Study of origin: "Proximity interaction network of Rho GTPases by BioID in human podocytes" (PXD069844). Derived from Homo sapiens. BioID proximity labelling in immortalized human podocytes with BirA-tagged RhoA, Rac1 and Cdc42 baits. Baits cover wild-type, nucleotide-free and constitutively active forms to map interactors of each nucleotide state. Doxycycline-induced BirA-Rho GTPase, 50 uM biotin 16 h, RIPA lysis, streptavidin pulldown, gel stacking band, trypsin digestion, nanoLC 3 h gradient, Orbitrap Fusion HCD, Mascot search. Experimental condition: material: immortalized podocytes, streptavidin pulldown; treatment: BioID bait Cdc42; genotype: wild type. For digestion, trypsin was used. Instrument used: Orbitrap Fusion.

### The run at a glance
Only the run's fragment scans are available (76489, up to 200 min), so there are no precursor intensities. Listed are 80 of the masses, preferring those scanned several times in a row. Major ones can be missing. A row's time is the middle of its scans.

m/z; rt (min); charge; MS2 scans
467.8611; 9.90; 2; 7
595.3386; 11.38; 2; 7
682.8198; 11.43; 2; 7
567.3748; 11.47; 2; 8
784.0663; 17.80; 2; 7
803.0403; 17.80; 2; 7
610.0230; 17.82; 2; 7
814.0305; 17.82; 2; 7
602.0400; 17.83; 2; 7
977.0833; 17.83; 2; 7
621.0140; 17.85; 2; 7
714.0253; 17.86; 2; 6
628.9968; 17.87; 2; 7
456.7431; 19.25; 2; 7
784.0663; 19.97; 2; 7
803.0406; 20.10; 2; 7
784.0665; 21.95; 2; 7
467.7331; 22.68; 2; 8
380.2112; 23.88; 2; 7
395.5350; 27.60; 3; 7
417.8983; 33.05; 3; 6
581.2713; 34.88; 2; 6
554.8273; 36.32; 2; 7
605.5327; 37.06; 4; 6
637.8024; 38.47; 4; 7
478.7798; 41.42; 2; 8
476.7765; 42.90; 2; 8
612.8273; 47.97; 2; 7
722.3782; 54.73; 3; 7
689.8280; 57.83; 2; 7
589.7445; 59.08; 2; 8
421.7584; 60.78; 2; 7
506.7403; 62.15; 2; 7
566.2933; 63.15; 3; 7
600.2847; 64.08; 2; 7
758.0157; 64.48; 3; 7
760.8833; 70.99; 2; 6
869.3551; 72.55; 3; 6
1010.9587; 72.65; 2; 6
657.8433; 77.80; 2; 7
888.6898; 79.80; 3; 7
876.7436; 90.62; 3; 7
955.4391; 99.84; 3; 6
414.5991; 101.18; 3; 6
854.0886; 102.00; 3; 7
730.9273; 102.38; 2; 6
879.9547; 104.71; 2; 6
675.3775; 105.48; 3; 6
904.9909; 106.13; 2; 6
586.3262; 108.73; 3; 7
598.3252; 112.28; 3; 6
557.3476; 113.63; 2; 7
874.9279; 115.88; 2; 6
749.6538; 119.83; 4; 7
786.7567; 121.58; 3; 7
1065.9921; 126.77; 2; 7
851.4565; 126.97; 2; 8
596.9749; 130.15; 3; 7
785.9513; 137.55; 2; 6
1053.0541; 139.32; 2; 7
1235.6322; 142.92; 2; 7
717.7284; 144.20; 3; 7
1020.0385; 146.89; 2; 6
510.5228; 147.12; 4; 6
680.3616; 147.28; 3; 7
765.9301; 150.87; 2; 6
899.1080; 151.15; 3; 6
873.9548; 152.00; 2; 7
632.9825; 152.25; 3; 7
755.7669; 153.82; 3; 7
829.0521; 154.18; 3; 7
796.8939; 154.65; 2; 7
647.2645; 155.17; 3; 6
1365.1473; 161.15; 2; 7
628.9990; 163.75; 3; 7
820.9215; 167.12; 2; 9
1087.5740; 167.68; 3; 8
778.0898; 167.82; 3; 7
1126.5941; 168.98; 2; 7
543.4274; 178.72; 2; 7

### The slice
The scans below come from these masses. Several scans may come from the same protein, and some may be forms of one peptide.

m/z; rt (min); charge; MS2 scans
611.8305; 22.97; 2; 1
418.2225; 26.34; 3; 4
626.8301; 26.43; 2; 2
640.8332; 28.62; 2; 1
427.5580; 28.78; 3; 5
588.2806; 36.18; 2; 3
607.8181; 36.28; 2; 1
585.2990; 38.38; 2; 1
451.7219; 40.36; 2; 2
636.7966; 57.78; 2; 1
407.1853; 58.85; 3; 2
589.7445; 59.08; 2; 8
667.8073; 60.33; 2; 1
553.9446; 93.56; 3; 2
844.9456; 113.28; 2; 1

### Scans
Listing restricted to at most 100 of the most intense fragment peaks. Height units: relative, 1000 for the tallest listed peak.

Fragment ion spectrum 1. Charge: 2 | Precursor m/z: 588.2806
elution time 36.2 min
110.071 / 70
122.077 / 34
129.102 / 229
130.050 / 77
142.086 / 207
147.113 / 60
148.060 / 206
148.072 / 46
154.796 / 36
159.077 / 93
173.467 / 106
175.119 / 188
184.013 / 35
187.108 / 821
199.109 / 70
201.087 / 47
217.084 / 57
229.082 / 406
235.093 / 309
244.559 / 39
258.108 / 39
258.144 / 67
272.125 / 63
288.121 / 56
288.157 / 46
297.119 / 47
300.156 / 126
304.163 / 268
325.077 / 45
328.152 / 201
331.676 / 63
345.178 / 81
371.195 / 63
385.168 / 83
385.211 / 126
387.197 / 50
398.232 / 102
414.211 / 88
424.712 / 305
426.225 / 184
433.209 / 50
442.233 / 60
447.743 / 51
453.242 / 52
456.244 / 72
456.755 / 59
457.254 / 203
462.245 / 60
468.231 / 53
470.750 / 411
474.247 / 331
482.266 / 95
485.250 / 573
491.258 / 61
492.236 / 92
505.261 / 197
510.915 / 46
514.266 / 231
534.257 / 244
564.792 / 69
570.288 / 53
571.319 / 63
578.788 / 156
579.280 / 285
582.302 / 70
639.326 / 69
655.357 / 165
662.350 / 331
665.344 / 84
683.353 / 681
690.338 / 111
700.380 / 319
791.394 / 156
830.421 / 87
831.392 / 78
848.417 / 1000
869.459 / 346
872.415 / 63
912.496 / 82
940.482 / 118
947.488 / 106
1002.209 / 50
Putative peptide: EPSKAETEER [very likely]
Identified fragments: 579.280: precursor-H2O^2 | 304.163: y2 | 534.257: y4 | 175.119: y1 | 199.109: a2 | 872.415: b8 | 442.233: b4 | 433.209: y3

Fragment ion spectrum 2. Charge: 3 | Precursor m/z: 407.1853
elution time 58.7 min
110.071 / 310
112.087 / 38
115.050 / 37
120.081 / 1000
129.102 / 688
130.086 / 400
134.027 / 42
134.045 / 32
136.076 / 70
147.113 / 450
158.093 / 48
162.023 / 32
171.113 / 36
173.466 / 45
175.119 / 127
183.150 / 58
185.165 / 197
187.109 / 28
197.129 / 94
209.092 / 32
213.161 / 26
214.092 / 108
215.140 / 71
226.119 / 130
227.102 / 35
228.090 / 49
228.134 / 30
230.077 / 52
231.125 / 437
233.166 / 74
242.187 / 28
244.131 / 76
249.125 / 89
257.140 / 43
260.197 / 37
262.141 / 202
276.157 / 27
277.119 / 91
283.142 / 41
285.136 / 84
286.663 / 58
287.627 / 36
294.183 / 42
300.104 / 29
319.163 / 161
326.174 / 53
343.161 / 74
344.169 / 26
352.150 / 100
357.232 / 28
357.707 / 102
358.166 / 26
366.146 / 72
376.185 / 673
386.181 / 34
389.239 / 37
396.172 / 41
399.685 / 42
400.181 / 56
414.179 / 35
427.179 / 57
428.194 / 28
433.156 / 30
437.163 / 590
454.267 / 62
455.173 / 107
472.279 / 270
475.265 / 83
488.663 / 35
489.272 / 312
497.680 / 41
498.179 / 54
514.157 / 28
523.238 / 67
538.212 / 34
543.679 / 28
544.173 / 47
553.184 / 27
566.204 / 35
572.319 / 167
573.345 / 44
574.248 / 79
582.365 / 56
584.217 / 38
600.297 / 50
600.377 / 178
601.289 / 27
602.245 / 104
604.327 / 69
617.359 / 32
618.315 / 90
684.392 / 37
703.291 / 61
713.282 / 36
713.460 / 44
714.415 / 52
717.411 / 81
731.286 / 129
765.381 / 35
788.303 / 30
Putative peptide: [Formyl]-C[Carboxymethyl]KHFELGGDK [likely] / C[Carboxymethyl]K[Formyl]HFELGGDK [long shot]
Identified fragments under the best match: 120.081: immonium F | 129.102: y1-H2O | 376.185: y4 | 437.163: b3-H2O | 147.113: y1 | 130.086: y1-NH3 | 489.272: y5 | 110.071: immonium H | 262.141: y2 | 319.163: y3 | 731.286: b5 | 455.173: b3 | 602.245: b4 | 277.119: int(FE) | 618.315: y6 | 249.125: int(FE-CO) | 285.136: int(HF) | 574.248: a4 | 244.131: y2-H2O | 343.161: int(LGGD) | 366.146: b5^2 | 703.291: a5 | 427.179: a3 | 230.077: int(GGD) | 600.297: y6-H2O | 228.090: b3^2 | 257.140: int(HF-CO) | 115.050: int(GG) | 171.113: int(LG) | 713.282: b5-H2O | 414.179: b6-NH3^2 | 765.381: y7 | 162.023: a1 | 228.134: int(LGG) | 300.104: b2-H2O | 601.289: y6-NH3

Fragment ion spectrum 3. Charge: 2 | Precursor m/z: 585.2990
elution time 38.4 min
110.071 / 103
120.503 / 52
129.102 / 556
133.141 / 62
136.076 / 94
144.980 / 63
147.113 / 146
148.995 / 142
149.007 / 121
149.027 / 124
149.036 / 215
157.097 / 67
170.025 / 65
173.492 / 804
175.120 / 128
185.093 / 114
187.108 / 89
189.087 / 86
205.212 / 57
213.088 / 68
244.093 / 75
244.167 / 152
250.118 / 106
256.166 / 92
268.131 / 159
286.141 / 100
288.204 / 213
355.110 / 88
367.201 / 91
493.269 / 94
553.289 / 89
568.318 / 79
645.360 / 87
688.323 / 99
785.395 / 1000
Putative peptide: SPTVPSQNPSR [toss-up]
Identified fragments: 785.395: y7 | 268.131: b3-H2O | 175.120: y1 | 185.093: b2 | 286.141: b3 | 367.201: b4-H2O | 157.097: a2

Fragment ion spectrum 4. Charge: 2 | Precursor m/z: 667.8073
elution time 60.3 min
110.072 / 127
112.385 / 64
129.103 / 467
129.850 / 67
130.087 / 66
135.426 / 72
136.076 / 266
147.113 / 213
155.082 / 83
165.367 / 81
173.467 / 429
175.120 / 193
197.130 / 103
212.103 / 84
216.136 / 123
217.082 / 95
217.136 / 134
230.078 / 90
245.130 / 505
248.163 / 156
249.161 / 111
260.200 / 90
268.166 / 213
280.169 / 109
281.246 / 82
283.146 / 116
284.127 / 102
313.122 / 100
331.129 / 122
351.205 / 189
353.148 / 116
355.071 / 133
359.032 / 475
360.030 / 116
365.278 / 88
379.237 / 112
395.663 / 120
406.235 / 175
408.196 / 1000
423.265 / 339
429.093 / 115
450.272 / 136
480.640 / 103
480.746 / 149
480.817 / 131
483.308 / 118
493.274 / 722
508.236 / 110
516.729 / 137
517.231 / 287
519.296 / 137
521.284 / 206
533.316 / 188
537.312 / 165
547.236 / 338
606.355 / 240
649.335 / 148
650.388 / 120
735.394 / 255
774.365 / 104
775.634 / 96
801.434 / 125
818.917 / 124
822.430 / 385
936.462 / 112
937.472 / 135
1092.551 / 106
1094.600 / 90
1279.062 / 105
Putative peptide: [Gln->pyro-Glu]-QATDNSEISSATK [very likely]
Identified fragments: 493.274: y5 | 129.103: y1-H2O | 822.430: y8 | 735.394: y7 | 606.355: y6 | 147.113: y1 | 406.235: y4 | 248.163: y2 | 936.462: y9 | 284.127: b3 | 155.082: a2 | 130.087: y1-NH3

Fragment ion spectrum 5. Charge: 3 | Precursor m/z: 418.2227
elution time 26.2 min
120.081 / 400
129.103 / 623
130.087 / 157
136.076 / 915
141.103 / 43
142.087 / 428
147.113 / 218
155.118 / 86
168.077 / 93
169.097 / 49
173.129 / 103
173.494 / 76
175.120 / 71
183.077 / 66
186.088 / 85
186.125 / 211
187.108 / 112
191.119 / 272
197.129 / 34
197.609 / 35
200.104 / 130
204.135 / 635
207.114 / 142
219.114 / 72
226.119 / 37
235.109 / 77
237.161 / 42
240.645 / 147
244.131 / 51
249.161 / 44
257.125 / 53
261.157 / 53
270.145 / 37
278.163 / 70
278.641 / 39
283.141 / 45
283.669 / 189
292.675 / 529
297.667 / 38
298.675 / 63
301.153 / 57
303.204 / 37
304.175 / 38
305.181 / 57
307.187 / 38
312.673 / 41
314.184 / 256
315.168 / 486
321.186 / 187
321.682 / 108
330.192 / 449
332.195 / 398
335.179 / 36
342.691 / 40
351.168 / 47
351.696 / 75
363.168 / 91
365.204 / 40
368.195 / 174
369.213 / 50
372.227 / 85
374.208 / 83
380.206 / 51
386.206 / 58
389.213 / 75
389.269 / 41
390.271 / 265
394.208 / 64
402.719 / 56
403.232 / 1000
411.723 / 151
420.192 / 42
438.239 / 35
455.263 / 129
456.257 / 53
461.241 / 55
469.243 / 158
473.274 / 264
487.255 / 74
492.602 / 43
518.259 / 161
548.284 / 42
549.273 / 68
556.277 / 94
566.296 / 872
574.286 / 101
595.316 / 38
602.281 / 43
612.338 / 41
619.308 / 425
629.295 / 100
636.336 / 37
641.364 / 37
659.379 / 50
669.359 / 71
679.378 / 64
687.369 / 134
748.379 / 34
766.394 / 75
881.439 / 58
Putative peptide: K[Carboxymethyl]GKDSLYAQGK [likely] / KGK[Carboxymethyl]DSLYAQGK [long shot]
Identified fragments under the best match: 403.232: y4 | 136.076: immonium Y | 566.296: y5 | 204.135: y2 | 129.103: y1-H2O | 315.168: y3-NH3 | 332.195: y3 | 314.184: y3-H2O | 147.113: y1 | 186.125: y2-H2O | 469.243: b4-H2O | 130.087: y1-NH3 | 207.114: int(YA-CO) | 687.369: b6 | 200.104: int(AQ) | 187.108: y2-NH3 | 574.286: b5 | 556.277: b5-H2O | 363.168: int(YAQ) | 372.227: b3 | 186.088: int(QG) | 235.109: int(YA) | 487.255: b4 | 669.359: b6-H2O | 549.273: y5-NH3 | 679.378: y6 | 386.206: y4-NH3 | 881.439: y8 | 301.153: int(GKD) | 461.241: b8^2 | 257.125: int(AQG) | 244.131: b2 | 659.379: a6 | 420.192: int(YAQG) | 278.641: b5-H2O^2 | 226.119: b2-H2O | 335.179: b6-H2O^2

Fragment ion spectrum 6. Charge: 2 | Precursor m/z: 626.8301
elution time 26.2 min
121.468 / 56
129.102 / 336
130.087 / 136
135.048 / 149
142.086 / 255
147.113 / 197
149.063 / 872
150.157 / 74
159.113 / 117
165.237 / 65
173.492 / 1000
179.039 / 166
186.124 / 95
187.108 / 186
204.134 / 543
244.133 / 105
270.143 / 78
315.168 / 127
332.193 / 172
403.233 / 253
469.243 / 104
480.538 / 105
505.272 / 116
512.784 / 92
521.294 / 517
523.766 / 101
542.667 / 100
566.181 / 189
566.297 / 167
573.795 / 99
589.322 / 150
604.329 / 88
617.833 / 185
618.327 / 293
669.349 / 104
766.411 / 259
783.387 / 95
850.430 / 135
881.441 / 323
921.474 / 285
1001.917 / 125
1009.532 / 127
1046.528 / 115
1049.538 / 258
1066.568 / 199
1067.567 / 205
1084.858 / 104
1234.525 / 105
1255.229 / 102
Putative peptide: K[Carboxymethyl]GKDSLYAQGK [likely]
Identified fragments: 204.134: y2 | 129.102: y1-H2O | 881.441: y8 | 618.327: precursor-NH3^2 | 921.474: b8 | 766.411: y7 | 1049.538: b9 | 403.233: y4 | 1067.567: y10 13C | 1066.568: y10 | 147.113: y1 | 187.108: y2-NH3 | 617.833: precursor-H2O^2 | 332.193: y3 | 566.297: y5 | 130.087: y1-NH3 | 850.430: b7 | 1009.532: y9 | 315.168: y3-NH3 | 159.113: a1 | 505.272: y9^2 | 244.133: b2 | 669.349: b6-H2O | 469.243: b4-H2O | 186.124: y2-H2O

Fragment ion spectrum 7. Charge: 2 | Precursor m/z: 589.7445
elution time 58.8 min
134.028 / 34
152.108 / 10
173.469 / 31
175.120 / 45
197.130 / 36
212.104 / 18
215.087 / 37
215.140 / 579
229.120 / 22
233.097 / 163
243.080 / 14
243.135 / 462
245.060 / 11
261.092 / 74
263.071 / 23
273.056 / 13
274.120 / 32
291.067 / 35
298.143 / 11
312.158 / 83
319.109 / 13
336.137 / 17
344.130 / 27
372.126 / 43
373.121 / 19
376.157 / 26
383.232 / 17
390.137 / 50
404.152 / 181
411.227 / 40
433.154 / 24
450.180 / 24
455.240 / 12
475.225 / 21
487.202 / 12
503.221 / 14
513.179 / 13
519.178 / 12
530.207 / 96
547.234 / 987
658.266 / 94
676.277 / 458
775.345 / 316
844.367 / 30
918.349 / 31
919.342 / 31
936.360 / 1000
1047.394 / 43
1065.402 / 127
Putative peptide: LEC[Carboxymethyl]VEPNC[Carboxymethyl]R [near certain]
Identified fragments: 936.360: y7 | 547.234: y4 | 215.140: a2 | 243.135: b2 | 676.277: y5 | 775.345: y6 | 404.152: b3 | 233.097: int(C[Carboxymethyl]V-CO) | 1065.402: y8 | 530.207: y4-NH3 | 658.266: y5-H2O | 261.092: int(C[Carboxymethyl]V) | 390.137: int(EC[Carboxymethyl]V) | 175.120: y1 | 1047.394: y8-H2O | 372.126: int(EC[Carboxymethyl]V-H2O) | 291.067: int(EC[Carboxymethyl]) | 274.120: y4^2 | 919.342: y7-NH3 | 918.349: y7-H2O | 376.157: a3 | 433.154: y3-NH3 | 450.180: y3 | 263.071: int(EC[Carboxymethyl]-CO) | 229.120: int(VE) | 475.225: a4 | 373.121: int(PNC[Carboxymethyl]) | 212.104: int(PN) | 336.137: y2 | 503.221: b4 | 319.109: y2-NH3 | 273.056: int(EC[Carboxymethyl]-H2O) | 519.178: int(EC[Carboxymethyl]VE)

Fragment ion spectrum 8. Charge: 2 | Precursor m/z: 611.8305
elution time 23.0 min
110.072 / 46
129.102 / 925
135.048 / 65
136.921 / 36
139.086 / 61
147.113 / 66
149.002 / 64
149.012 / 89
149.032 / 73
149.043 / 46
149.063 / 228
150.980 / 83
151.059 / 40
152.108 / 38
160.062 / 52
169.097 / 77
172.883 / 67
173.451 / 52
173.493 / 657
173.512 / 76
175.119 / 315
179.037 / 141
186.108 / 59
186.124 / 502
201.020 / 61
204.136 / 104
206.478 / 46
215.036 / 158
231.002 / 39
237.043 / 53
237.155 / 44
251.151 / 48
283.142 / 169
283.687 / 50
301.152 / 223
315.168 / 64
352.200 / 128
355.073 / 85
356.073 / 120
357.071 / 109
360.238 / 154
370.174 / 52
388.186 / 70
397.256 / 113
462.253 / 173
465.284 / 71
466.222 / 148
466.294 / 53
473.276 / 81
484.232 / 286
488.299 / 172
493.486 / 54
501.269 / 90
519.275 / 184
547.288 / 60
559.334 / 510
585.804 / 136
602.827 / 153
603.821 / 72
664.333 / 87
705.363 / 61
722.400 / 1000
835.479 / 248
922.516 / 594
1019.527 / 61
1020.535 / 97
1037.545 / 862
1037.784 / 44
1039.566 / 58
Putative peptide: GKDSLYAQGKR [near certain]
Identified fragments: 722.400: y6 | 1037.545: y9 | 922.516: y8 | 559.334: y5 | 186.124: b2 | 175.119: y1 | 835.479: y7 | 301.152: b3 | 519.275: y9^2 | 488.299: y4 | 283.142: b3-H2O | 360.238: y3 | 602.827: precursor-H2O^2 | 501.269: b5 | 664.333: b6 | 473.276: a5 | 169.097: b2-NH3 | 388.186: b4 | 1019.527: y9-H2O | 705.363: y6-NH3 | 370.174: b4-H2O

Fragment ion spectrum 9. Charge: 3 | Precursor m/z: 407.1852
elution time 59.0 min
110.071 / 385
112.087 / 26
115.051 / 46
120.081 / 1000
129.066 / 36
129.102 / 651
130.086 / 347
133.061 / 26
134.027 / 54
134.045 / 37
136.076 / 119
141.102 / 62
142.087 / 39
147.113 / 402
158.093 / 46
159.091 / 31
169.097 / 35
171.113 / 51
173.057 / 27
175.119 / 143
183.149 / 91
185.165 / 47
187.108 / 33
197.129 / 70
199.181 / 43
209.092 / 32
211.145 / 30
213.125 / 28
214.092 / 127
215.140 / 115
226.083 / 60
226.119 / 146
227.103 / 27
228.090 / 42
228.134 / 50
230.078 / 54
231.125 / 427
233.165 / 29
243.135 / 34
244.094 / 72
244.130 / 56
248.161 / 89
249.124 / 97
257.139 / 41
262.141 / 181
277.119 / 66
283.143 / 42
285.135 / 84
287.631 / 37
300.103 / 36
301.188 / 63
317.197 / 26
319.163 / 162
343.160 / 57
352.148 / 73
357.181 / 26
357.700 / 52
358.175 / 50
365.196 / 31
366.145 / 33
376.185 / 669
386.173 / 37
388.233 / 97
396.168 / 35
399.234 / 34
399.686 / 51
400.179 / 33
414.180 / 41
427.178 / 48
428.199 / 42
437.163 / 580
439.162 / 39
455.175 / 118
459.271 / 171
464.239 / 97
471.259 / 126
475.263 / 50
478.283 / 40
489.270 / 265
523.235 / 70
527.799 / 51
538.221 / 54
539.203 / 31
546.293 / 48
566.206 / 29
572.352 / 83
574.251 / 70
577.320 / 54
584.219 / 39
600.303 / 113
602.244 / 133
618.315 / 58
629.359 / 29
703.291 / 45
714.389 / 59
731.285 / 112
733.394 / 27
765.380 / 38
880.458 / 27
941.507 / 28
Putative peptide: [Formyl]-C[Carboxymethyl]KHFELGGDK [likely] / C[Carboxymethyl]K[Formyl]HFELGGDK [long shot]
Identified fragments under the best match: 120.081: immonium F | 376.185: y4 | 129.102: y1-H2O | 437.163: b3-H2O | 147.113: y1 | 110.071: immonium H | 130.086: y1-NH3 | 489.270: y5 | 262.141: y2 | 319.163: y3 | 602.244: b4 | 471.259: y5-H2O | 455.175: b3 | 215.140: int(EL-CO) | 600.303: y6-H2O | 731.285: b5 | 249.124: int(FE-CO) | 285.135: int(HF) | 574.251: a4 | 277.119: int(FE) | 618.315: y6 | 343.160: int(LGGD) | 244.130: y2-H2O | 230.078: int(GGD) | 171.113: int(LG) | 228.134: int(LGG) | 358.175: y4-H2O | 427.178: a3 | 115.051: int(GG) | 703.291: a5 | 228.090: b3^2 | 257.139: int(HF-CO) | 414.180: b6-NH3^2 | 765.380: y7 | 300.103: b2-H2O | 243.135: int(EL) | 366.145: b5^2 | 173.057: int(GD) | 357.181: int(ELGG)

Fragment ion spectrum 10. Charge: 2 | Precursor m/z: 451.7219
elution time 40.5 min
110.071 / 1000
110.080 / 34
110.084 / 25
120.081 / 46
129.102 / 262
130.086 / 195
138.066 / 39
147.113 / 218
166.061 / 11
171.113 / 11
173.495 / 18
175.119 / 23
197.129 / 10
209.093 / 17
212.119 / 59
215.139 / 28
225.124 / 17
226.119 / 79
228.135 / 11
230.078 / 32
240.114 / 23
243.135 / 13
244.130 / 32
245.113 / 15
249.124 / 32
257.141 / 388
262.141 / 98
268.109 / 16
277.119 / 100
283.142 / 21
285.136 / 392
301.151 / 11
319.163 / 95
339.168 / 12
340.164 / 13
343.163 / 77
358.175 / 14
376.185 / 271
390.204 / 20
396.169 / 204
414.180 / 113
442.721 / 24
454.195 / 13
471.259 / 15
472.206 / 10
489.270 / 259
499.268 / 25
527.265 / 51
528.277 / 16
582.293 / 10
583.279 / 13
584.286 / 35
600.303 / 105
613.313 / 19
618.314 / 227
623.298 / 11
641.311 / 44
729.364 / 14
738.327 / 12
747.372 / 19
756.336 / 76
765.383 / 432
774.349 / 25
Putative peptide: HFELGGDK [near certain]
Identified fragments: 110.071: immonium H | 765.383: y7 | 285.136: b2 | 257.141: a2 | 376.185: y4 | 129.102: y1-H2O | 489.270: y5 | 618.314: y6 | 147.113: y1 | 396.169: b3-H2O | 130.086: y1-NH3 | 414.180: b3 | 600.303: y6-H2O | 277.119: int(FE) | 262.141: y2 | 319.163: y3 | 343.163: int(LGGD) | 756.336: b7 | 527.265: b4 | 120.081: immonium F | 641.311: b6 | 584.286: b5 | 244.130: y2-H2O | 230.078: int(GGD) | 249.124: int(FE-CO) | 215.139: int(EL-CO) | 499.268: a4 | 442.721: precursor-H2O^2 | 390.204: int(FEL) | 613.313: a6 | 747.372: y7-H2O | 225.124: int(EL-H2O) | 471.259: y5-H2O | 245.113: y2-NH3 | 358.175: y4-H2O | 243.135: int(EL) | 738.327: b7-H2O | 301.151: y3-H2O | 171.113: int(LG) | 623.298: b6-H2O | 228.135: int(LGG)

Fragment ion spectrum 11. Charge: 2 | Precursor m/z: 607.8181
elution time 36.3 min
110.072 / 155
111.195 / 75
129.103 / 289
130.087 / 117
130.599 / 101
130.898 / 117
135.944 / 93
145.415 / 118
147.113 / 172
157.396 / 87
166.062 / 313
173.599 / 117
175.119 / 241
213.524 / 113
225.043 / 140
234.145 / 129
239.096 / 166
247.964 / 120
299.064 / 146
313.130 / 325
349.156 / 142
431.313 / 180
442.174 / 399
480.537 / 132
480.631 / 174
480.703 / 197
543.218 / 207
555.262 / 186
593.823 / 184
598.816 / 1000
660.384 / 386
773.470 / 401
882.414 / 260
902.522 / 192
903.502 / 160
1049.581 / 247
Putative peptide: [Formyl]-HFELGGDKKR [very likely]
Identified fragments: 598.816: precursor-H2O^2 | 773.470: y7 | 442.174: b3 | 660.384: y6 | 313.130: b2 | 166.062: b1 | 1049.581: y9 | 175.119: y1 | 902.522: y8 | 555.262: b4 | 431.313: y3 | 110.072: immonium H

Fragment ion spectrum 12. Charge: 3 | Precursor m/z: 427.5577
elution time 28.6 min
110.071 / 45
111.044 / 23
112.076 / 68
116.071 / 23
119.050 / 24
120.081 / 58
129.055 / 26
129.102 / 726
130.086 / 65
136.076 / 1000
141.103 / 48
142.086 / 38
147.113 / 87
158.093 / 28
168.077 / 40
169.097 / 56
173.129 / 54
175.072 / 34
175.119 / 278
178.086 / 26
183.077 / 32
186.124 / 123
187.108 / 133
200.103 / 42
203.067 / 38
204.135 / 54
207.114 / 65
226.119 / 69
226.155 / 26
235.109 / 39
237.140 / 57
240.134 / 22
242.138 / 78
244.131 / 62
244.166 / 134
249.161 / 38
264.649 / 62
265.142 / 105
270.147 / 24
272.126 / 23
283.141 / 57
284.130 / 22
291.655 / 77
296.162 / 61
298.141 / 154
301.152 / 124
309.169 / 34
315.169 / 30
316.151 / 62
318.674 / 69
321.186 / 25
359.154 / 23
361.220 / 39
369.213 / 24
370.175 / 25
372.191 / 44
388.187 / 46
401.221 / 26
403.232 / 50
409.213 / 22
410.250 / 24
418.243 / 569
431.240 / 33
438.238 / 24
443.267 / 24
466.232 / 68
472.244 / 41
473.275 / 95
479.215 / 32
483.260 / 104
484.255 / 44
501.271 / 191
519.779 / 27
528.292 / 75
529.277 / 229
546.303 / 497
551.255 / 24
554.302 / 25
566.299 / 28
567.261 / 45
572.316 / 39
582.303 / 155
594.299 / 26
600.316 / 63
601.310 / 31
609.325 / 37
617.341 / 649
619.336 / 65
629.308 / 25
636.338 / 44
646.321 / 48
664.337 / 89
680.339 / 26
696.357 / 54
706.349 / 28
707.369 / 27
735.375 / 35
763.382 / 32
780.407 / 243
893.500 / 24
Relative to scan 8, this peptide measures about 58.00 Da heavier. Recurring here: scan 8's b2, b3, b4, b5, b6 and y1. Moved by the same mass: scan 8's y3 to 418.243, y4 to 546.303, y5 to 617.341, y6 to 780.407, y7 to 893.500.
Putative peptide: GKDSLYAQGK[Carboxymethyl]R [likely]
Identified fragments: 136.076: immonium Y | 617.341: y5 | 418.243: y3 | 546.303: y4 | 175.119: y1 | 780.407: y6 | 529.277: y4-NH3 | 501.271: b5 | 298.141: int(DSL-H2O) | 301.152: b3 | 186.124: b2 | 265.142: y4-NH3^2 | 483.260: b5-H2O | 473.275: a5 | 664.337: b6 | 528.292: y4-H2O | 207.114: int(YA-CO) | 600.316: y5-NH3 | 316.151: int(DSL) | 244.131: int(KD) | 283.141: b3-H2O | 169.097: b2-NH3 | 646.321: b6-H2O | 388.187: b4 | 372.191: int(QGK[Carboxymethyl]) | 636.338: a6 | 200.103: int(AQ) | 235.109: int(YA) | 361.220: y2 | 203.067: int(DS) | 735.375: b7 | 309.169: y5^2 | 175.072: int(DS-CO) | 763.382: y6-NH3 | 479.215: int(DSLY) | 158.093: y1-NH3 | 401.221: y3-NH3 | 370.175: b4-H2O | 893.500: y7 | 284.130: b3-NH3

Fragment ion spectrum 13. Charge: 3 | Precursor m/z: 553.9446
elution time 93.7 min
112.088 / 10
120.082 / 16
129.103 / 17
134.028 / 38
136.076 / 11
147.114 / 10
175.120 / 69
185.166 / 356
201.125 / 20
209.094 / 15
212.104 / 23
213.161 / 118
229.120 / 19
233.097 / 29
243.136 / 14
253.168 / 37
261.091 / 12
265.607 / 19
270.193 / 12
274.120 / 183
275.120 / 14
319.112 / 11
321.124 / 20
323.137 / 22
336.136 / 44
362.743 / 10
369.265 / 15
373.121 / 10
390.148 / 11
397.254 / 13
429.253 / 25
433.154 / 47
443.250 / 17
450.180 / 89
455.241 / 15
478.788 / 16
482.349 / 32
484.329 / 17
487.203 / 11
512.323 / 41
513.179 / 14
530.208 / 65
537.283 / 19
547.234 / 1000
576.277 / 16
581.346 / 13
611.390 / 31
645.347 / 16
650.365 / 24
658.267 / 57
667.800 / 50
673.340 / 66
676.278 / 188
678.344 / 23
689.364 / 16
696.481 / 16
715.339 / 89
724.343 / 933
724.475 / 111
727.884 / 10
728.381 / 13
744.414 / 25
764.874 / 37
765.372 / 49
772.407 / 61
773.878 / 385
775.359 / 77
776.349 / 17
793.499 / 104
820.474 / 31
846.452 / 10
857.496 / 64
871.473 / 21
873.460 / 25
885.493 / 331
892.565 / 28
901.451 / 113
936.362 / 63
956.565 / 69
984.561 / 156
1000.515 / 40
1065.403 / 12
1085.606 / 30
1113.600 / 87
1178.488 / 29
Compared with scan 7, this peptide measures about 481.34 Da heavier. Recurring here: scan 7's y1, y2, y3, y4, y4^2, y5, y7 and y8. Shifted by that mass: scan 7's b2 to 724.475 (b6 here), b3 to 885.493 (b7 here), b4 to 984.561 (b8 here).
Putative peptide: IVLRLEC[Carboxymethyl]VEPNC[Carboxymethyl]R [near certain]
Identified fragments: 547.234: y4 | 724.343: y11^2 | 773.878: y12^2 | 185.166: a2 | 885.493: b7 | 676.278: y5 | 274.120: y4^2 | 984.561: b8 | 213.161: b2 | 724.475: b6 | 450.180: y3 | 715.339: y11-H2O^2 | 1113.600: b9 | 956.565: a8 | 175.120: y1 | 530.208: y4-NH3 | 857.496: a7 | 936.362: y7 | 658.267: y5-H2O | 667.800: y10^2 | 765.372: y12-H2O^2 13C | 433.154: y3-NH3 | 336.136: y2 | 512.323: int(LRLE) | 764.874: y12-H2O^2 | 482.349: b4 | 1085.606: a9 | 1178.488: y9 | 233.097: int(C[Carboxymethyl]V-CO) | 212.104: int(PN) | 201.125: int(VE-CO) | 229.120: int(VE) | 265.607: y4-NH3^2 | 443.250: b7^2 | 696.481: a6 | 369.265: int(VLR) | 243.136: int(LE) | 261.091: int(C[Carboxymethyl]V) | 1065.403: y8 | 270.193: int(LR) | 319.112: y2-NH3 | 373.121: int(PNC[Carboxymethyl]) | 362.743: b6^2 | 112.088: immonium R-NH3

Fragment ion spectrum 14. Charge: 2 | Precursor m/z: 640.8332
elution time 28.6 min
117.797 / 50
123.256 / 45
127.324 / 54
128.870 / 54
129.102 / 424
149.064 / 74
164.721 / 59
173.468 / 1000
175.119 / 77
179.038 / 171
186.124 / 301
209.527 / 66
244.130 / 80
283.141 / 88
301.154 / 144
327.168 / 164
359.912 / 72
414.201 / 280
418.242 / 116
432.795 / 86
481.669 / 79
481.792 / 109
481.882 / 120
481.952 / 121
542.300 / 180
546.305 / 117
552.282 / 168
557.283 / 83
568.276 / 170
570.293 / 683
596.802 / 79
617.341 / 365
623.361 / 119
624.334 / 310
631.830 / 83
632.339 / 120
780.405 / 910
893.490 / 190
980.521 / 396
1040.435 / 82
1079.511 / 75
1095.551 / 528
Against scan 8, this peptide measures about 58.01 Da heavier. Recurring here: that scan's b2, b3 and y1. Moved by the same mass: scan 8's y3 to 418.242, y4 to 546.305, y5 to 617.341, y6 to 780.405, y7 to 893.490.
Putative peptide: GKDSLYAQGK[Carboxymethyl]R [likely]
Identified fragments: 780.405: y6 | 1095.551: y9 | 980.521: y8 | 617.341: y5 | 186.124: b2 | 893.490: y7 | 301.154: b3 | 546.305: y4 | 418.242: y3 | 283.141: b3-H2O | 631.830: precursor-H2O^2 | 175.119: y1

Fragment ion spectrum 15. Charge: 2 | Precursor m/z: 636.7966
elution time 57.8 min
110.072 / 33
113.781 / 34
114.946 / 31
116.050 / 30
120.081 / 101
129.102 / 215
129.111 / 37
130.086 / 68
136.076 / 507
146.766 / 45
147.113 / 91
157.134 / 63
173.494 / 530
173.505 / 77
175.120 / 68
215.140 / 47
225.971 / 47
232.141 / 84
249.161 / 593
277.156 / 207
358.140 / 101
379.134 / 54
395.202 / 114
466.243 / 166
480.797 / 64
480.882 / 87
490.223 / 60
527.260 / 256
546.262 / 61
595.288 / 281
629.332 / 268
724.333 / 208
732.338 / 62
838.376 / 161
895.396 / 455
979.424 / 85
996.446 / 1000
Putative peptide: YLTGNEEAYGR [near certain]
Identified fragments: 996.446: y9 | 249.161: a2 | 136.076: immonium Y | 895.396: y8 | 595.288: y5 | 724.333: y6 | 277.156: b2 | 466.243: y4 | 838.376: y7 | 395.202: y3 | 979.424: y9-NH3 | 232.141: y2 | 175.120: y1 | 546.262: y10-H2O^2 | 215.140: int(LT)

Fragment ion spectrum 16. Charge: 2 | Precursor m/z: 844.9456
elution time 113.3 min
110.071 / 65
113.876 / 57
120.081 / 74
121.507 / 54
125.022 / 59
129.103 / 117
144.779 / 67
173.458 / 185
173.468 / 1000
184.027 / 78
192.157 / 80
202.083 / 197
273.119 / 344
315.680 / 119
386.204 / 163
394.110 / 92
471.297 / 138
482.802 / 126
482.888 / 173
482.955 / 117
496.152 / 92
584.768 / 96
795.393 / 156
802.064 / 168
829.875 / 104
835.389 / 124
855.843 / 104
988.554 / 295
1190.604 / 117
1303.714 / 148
Putative peptide: NSAILSDPSVFSPLNK [very likely]
Identified fragments: 273.119: b3 | 988.554: y9 | 202.083: b2 | 386.204: b4 | 1303.714: y12 | 471.297: y4 | 129.103: y1-H2O | 1190.604: y11 | 120.081: immonium F

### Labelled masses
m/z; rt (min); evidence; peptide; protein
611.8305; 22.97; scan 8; GKDSLYAQGKR; RPL36A
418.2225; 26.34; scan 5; K[Carboxymethyl]GKDSLYAQGK (uncertain); RPL36A, if the peptide is right
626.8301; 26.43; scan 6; K[Carboxymethyl]GKDSLYAQGK (uncertain); RPL36A, if the peptide is right
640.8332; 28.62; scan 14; GKDSLYAQGK[Carboxymethyl]R (uncertain); RPL36A, if the peptide is right
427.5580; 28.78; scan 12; GKDSLYAQGK[Carboxymethyl]R (uncertain); RPL36A, if the peptide is right
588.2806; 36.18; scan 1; EPSKAETEER; FAM171B
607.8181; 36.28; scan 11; [Formyl]-HFELGGDKKR; RPL36A (or a close relative)
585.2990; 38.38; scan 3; SPTVPSQNPSR (uncertain); KMT2A, if the peptide is right
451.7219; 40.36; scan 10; HFELGGDK; RPL36A (or a close relative)
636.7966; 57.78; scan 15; YLTGNEEAYGR; FAM171B
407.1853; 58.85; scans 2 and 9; [Formyl]-C[Carboxymethyl]KHFELGGDK (site uncertain); RPL36A (or a close relative)
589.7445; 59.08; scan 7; LEC[Carboxymethyl]VEPNC[Carboxymethyl]R; RPL36A (or a close relative)
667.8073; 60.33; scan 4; [Gln->pyro-Glu]-QATDNSEISSATK; ATRX
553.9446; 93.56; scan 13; IVLRLEC[Carboxymethyl]VEPNC[Carboxymethyl]R; RPL36A (or a close relative)
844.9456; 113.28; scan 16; NSAILSDPSVFSPLNK; KMT2A

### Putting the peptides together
- Scans 1 and 15: 2 peptides of Protein FAM171B (FAM171B, Q6P995). These scans cover residues 441-450 and 514-524 of its 826 residues.
- Scans 2, 7, 8, 9, 10, 11 and 13: 6 peptides of Large ribosomal subunit protein eL42 (RPL36A, P83881). These scans cover residues 29-39, 66-78 and 88-99 of its 106 residues. 5 of the peptides could also come from a close relative. Scans 5, 6, 12 and 14 may belong here too.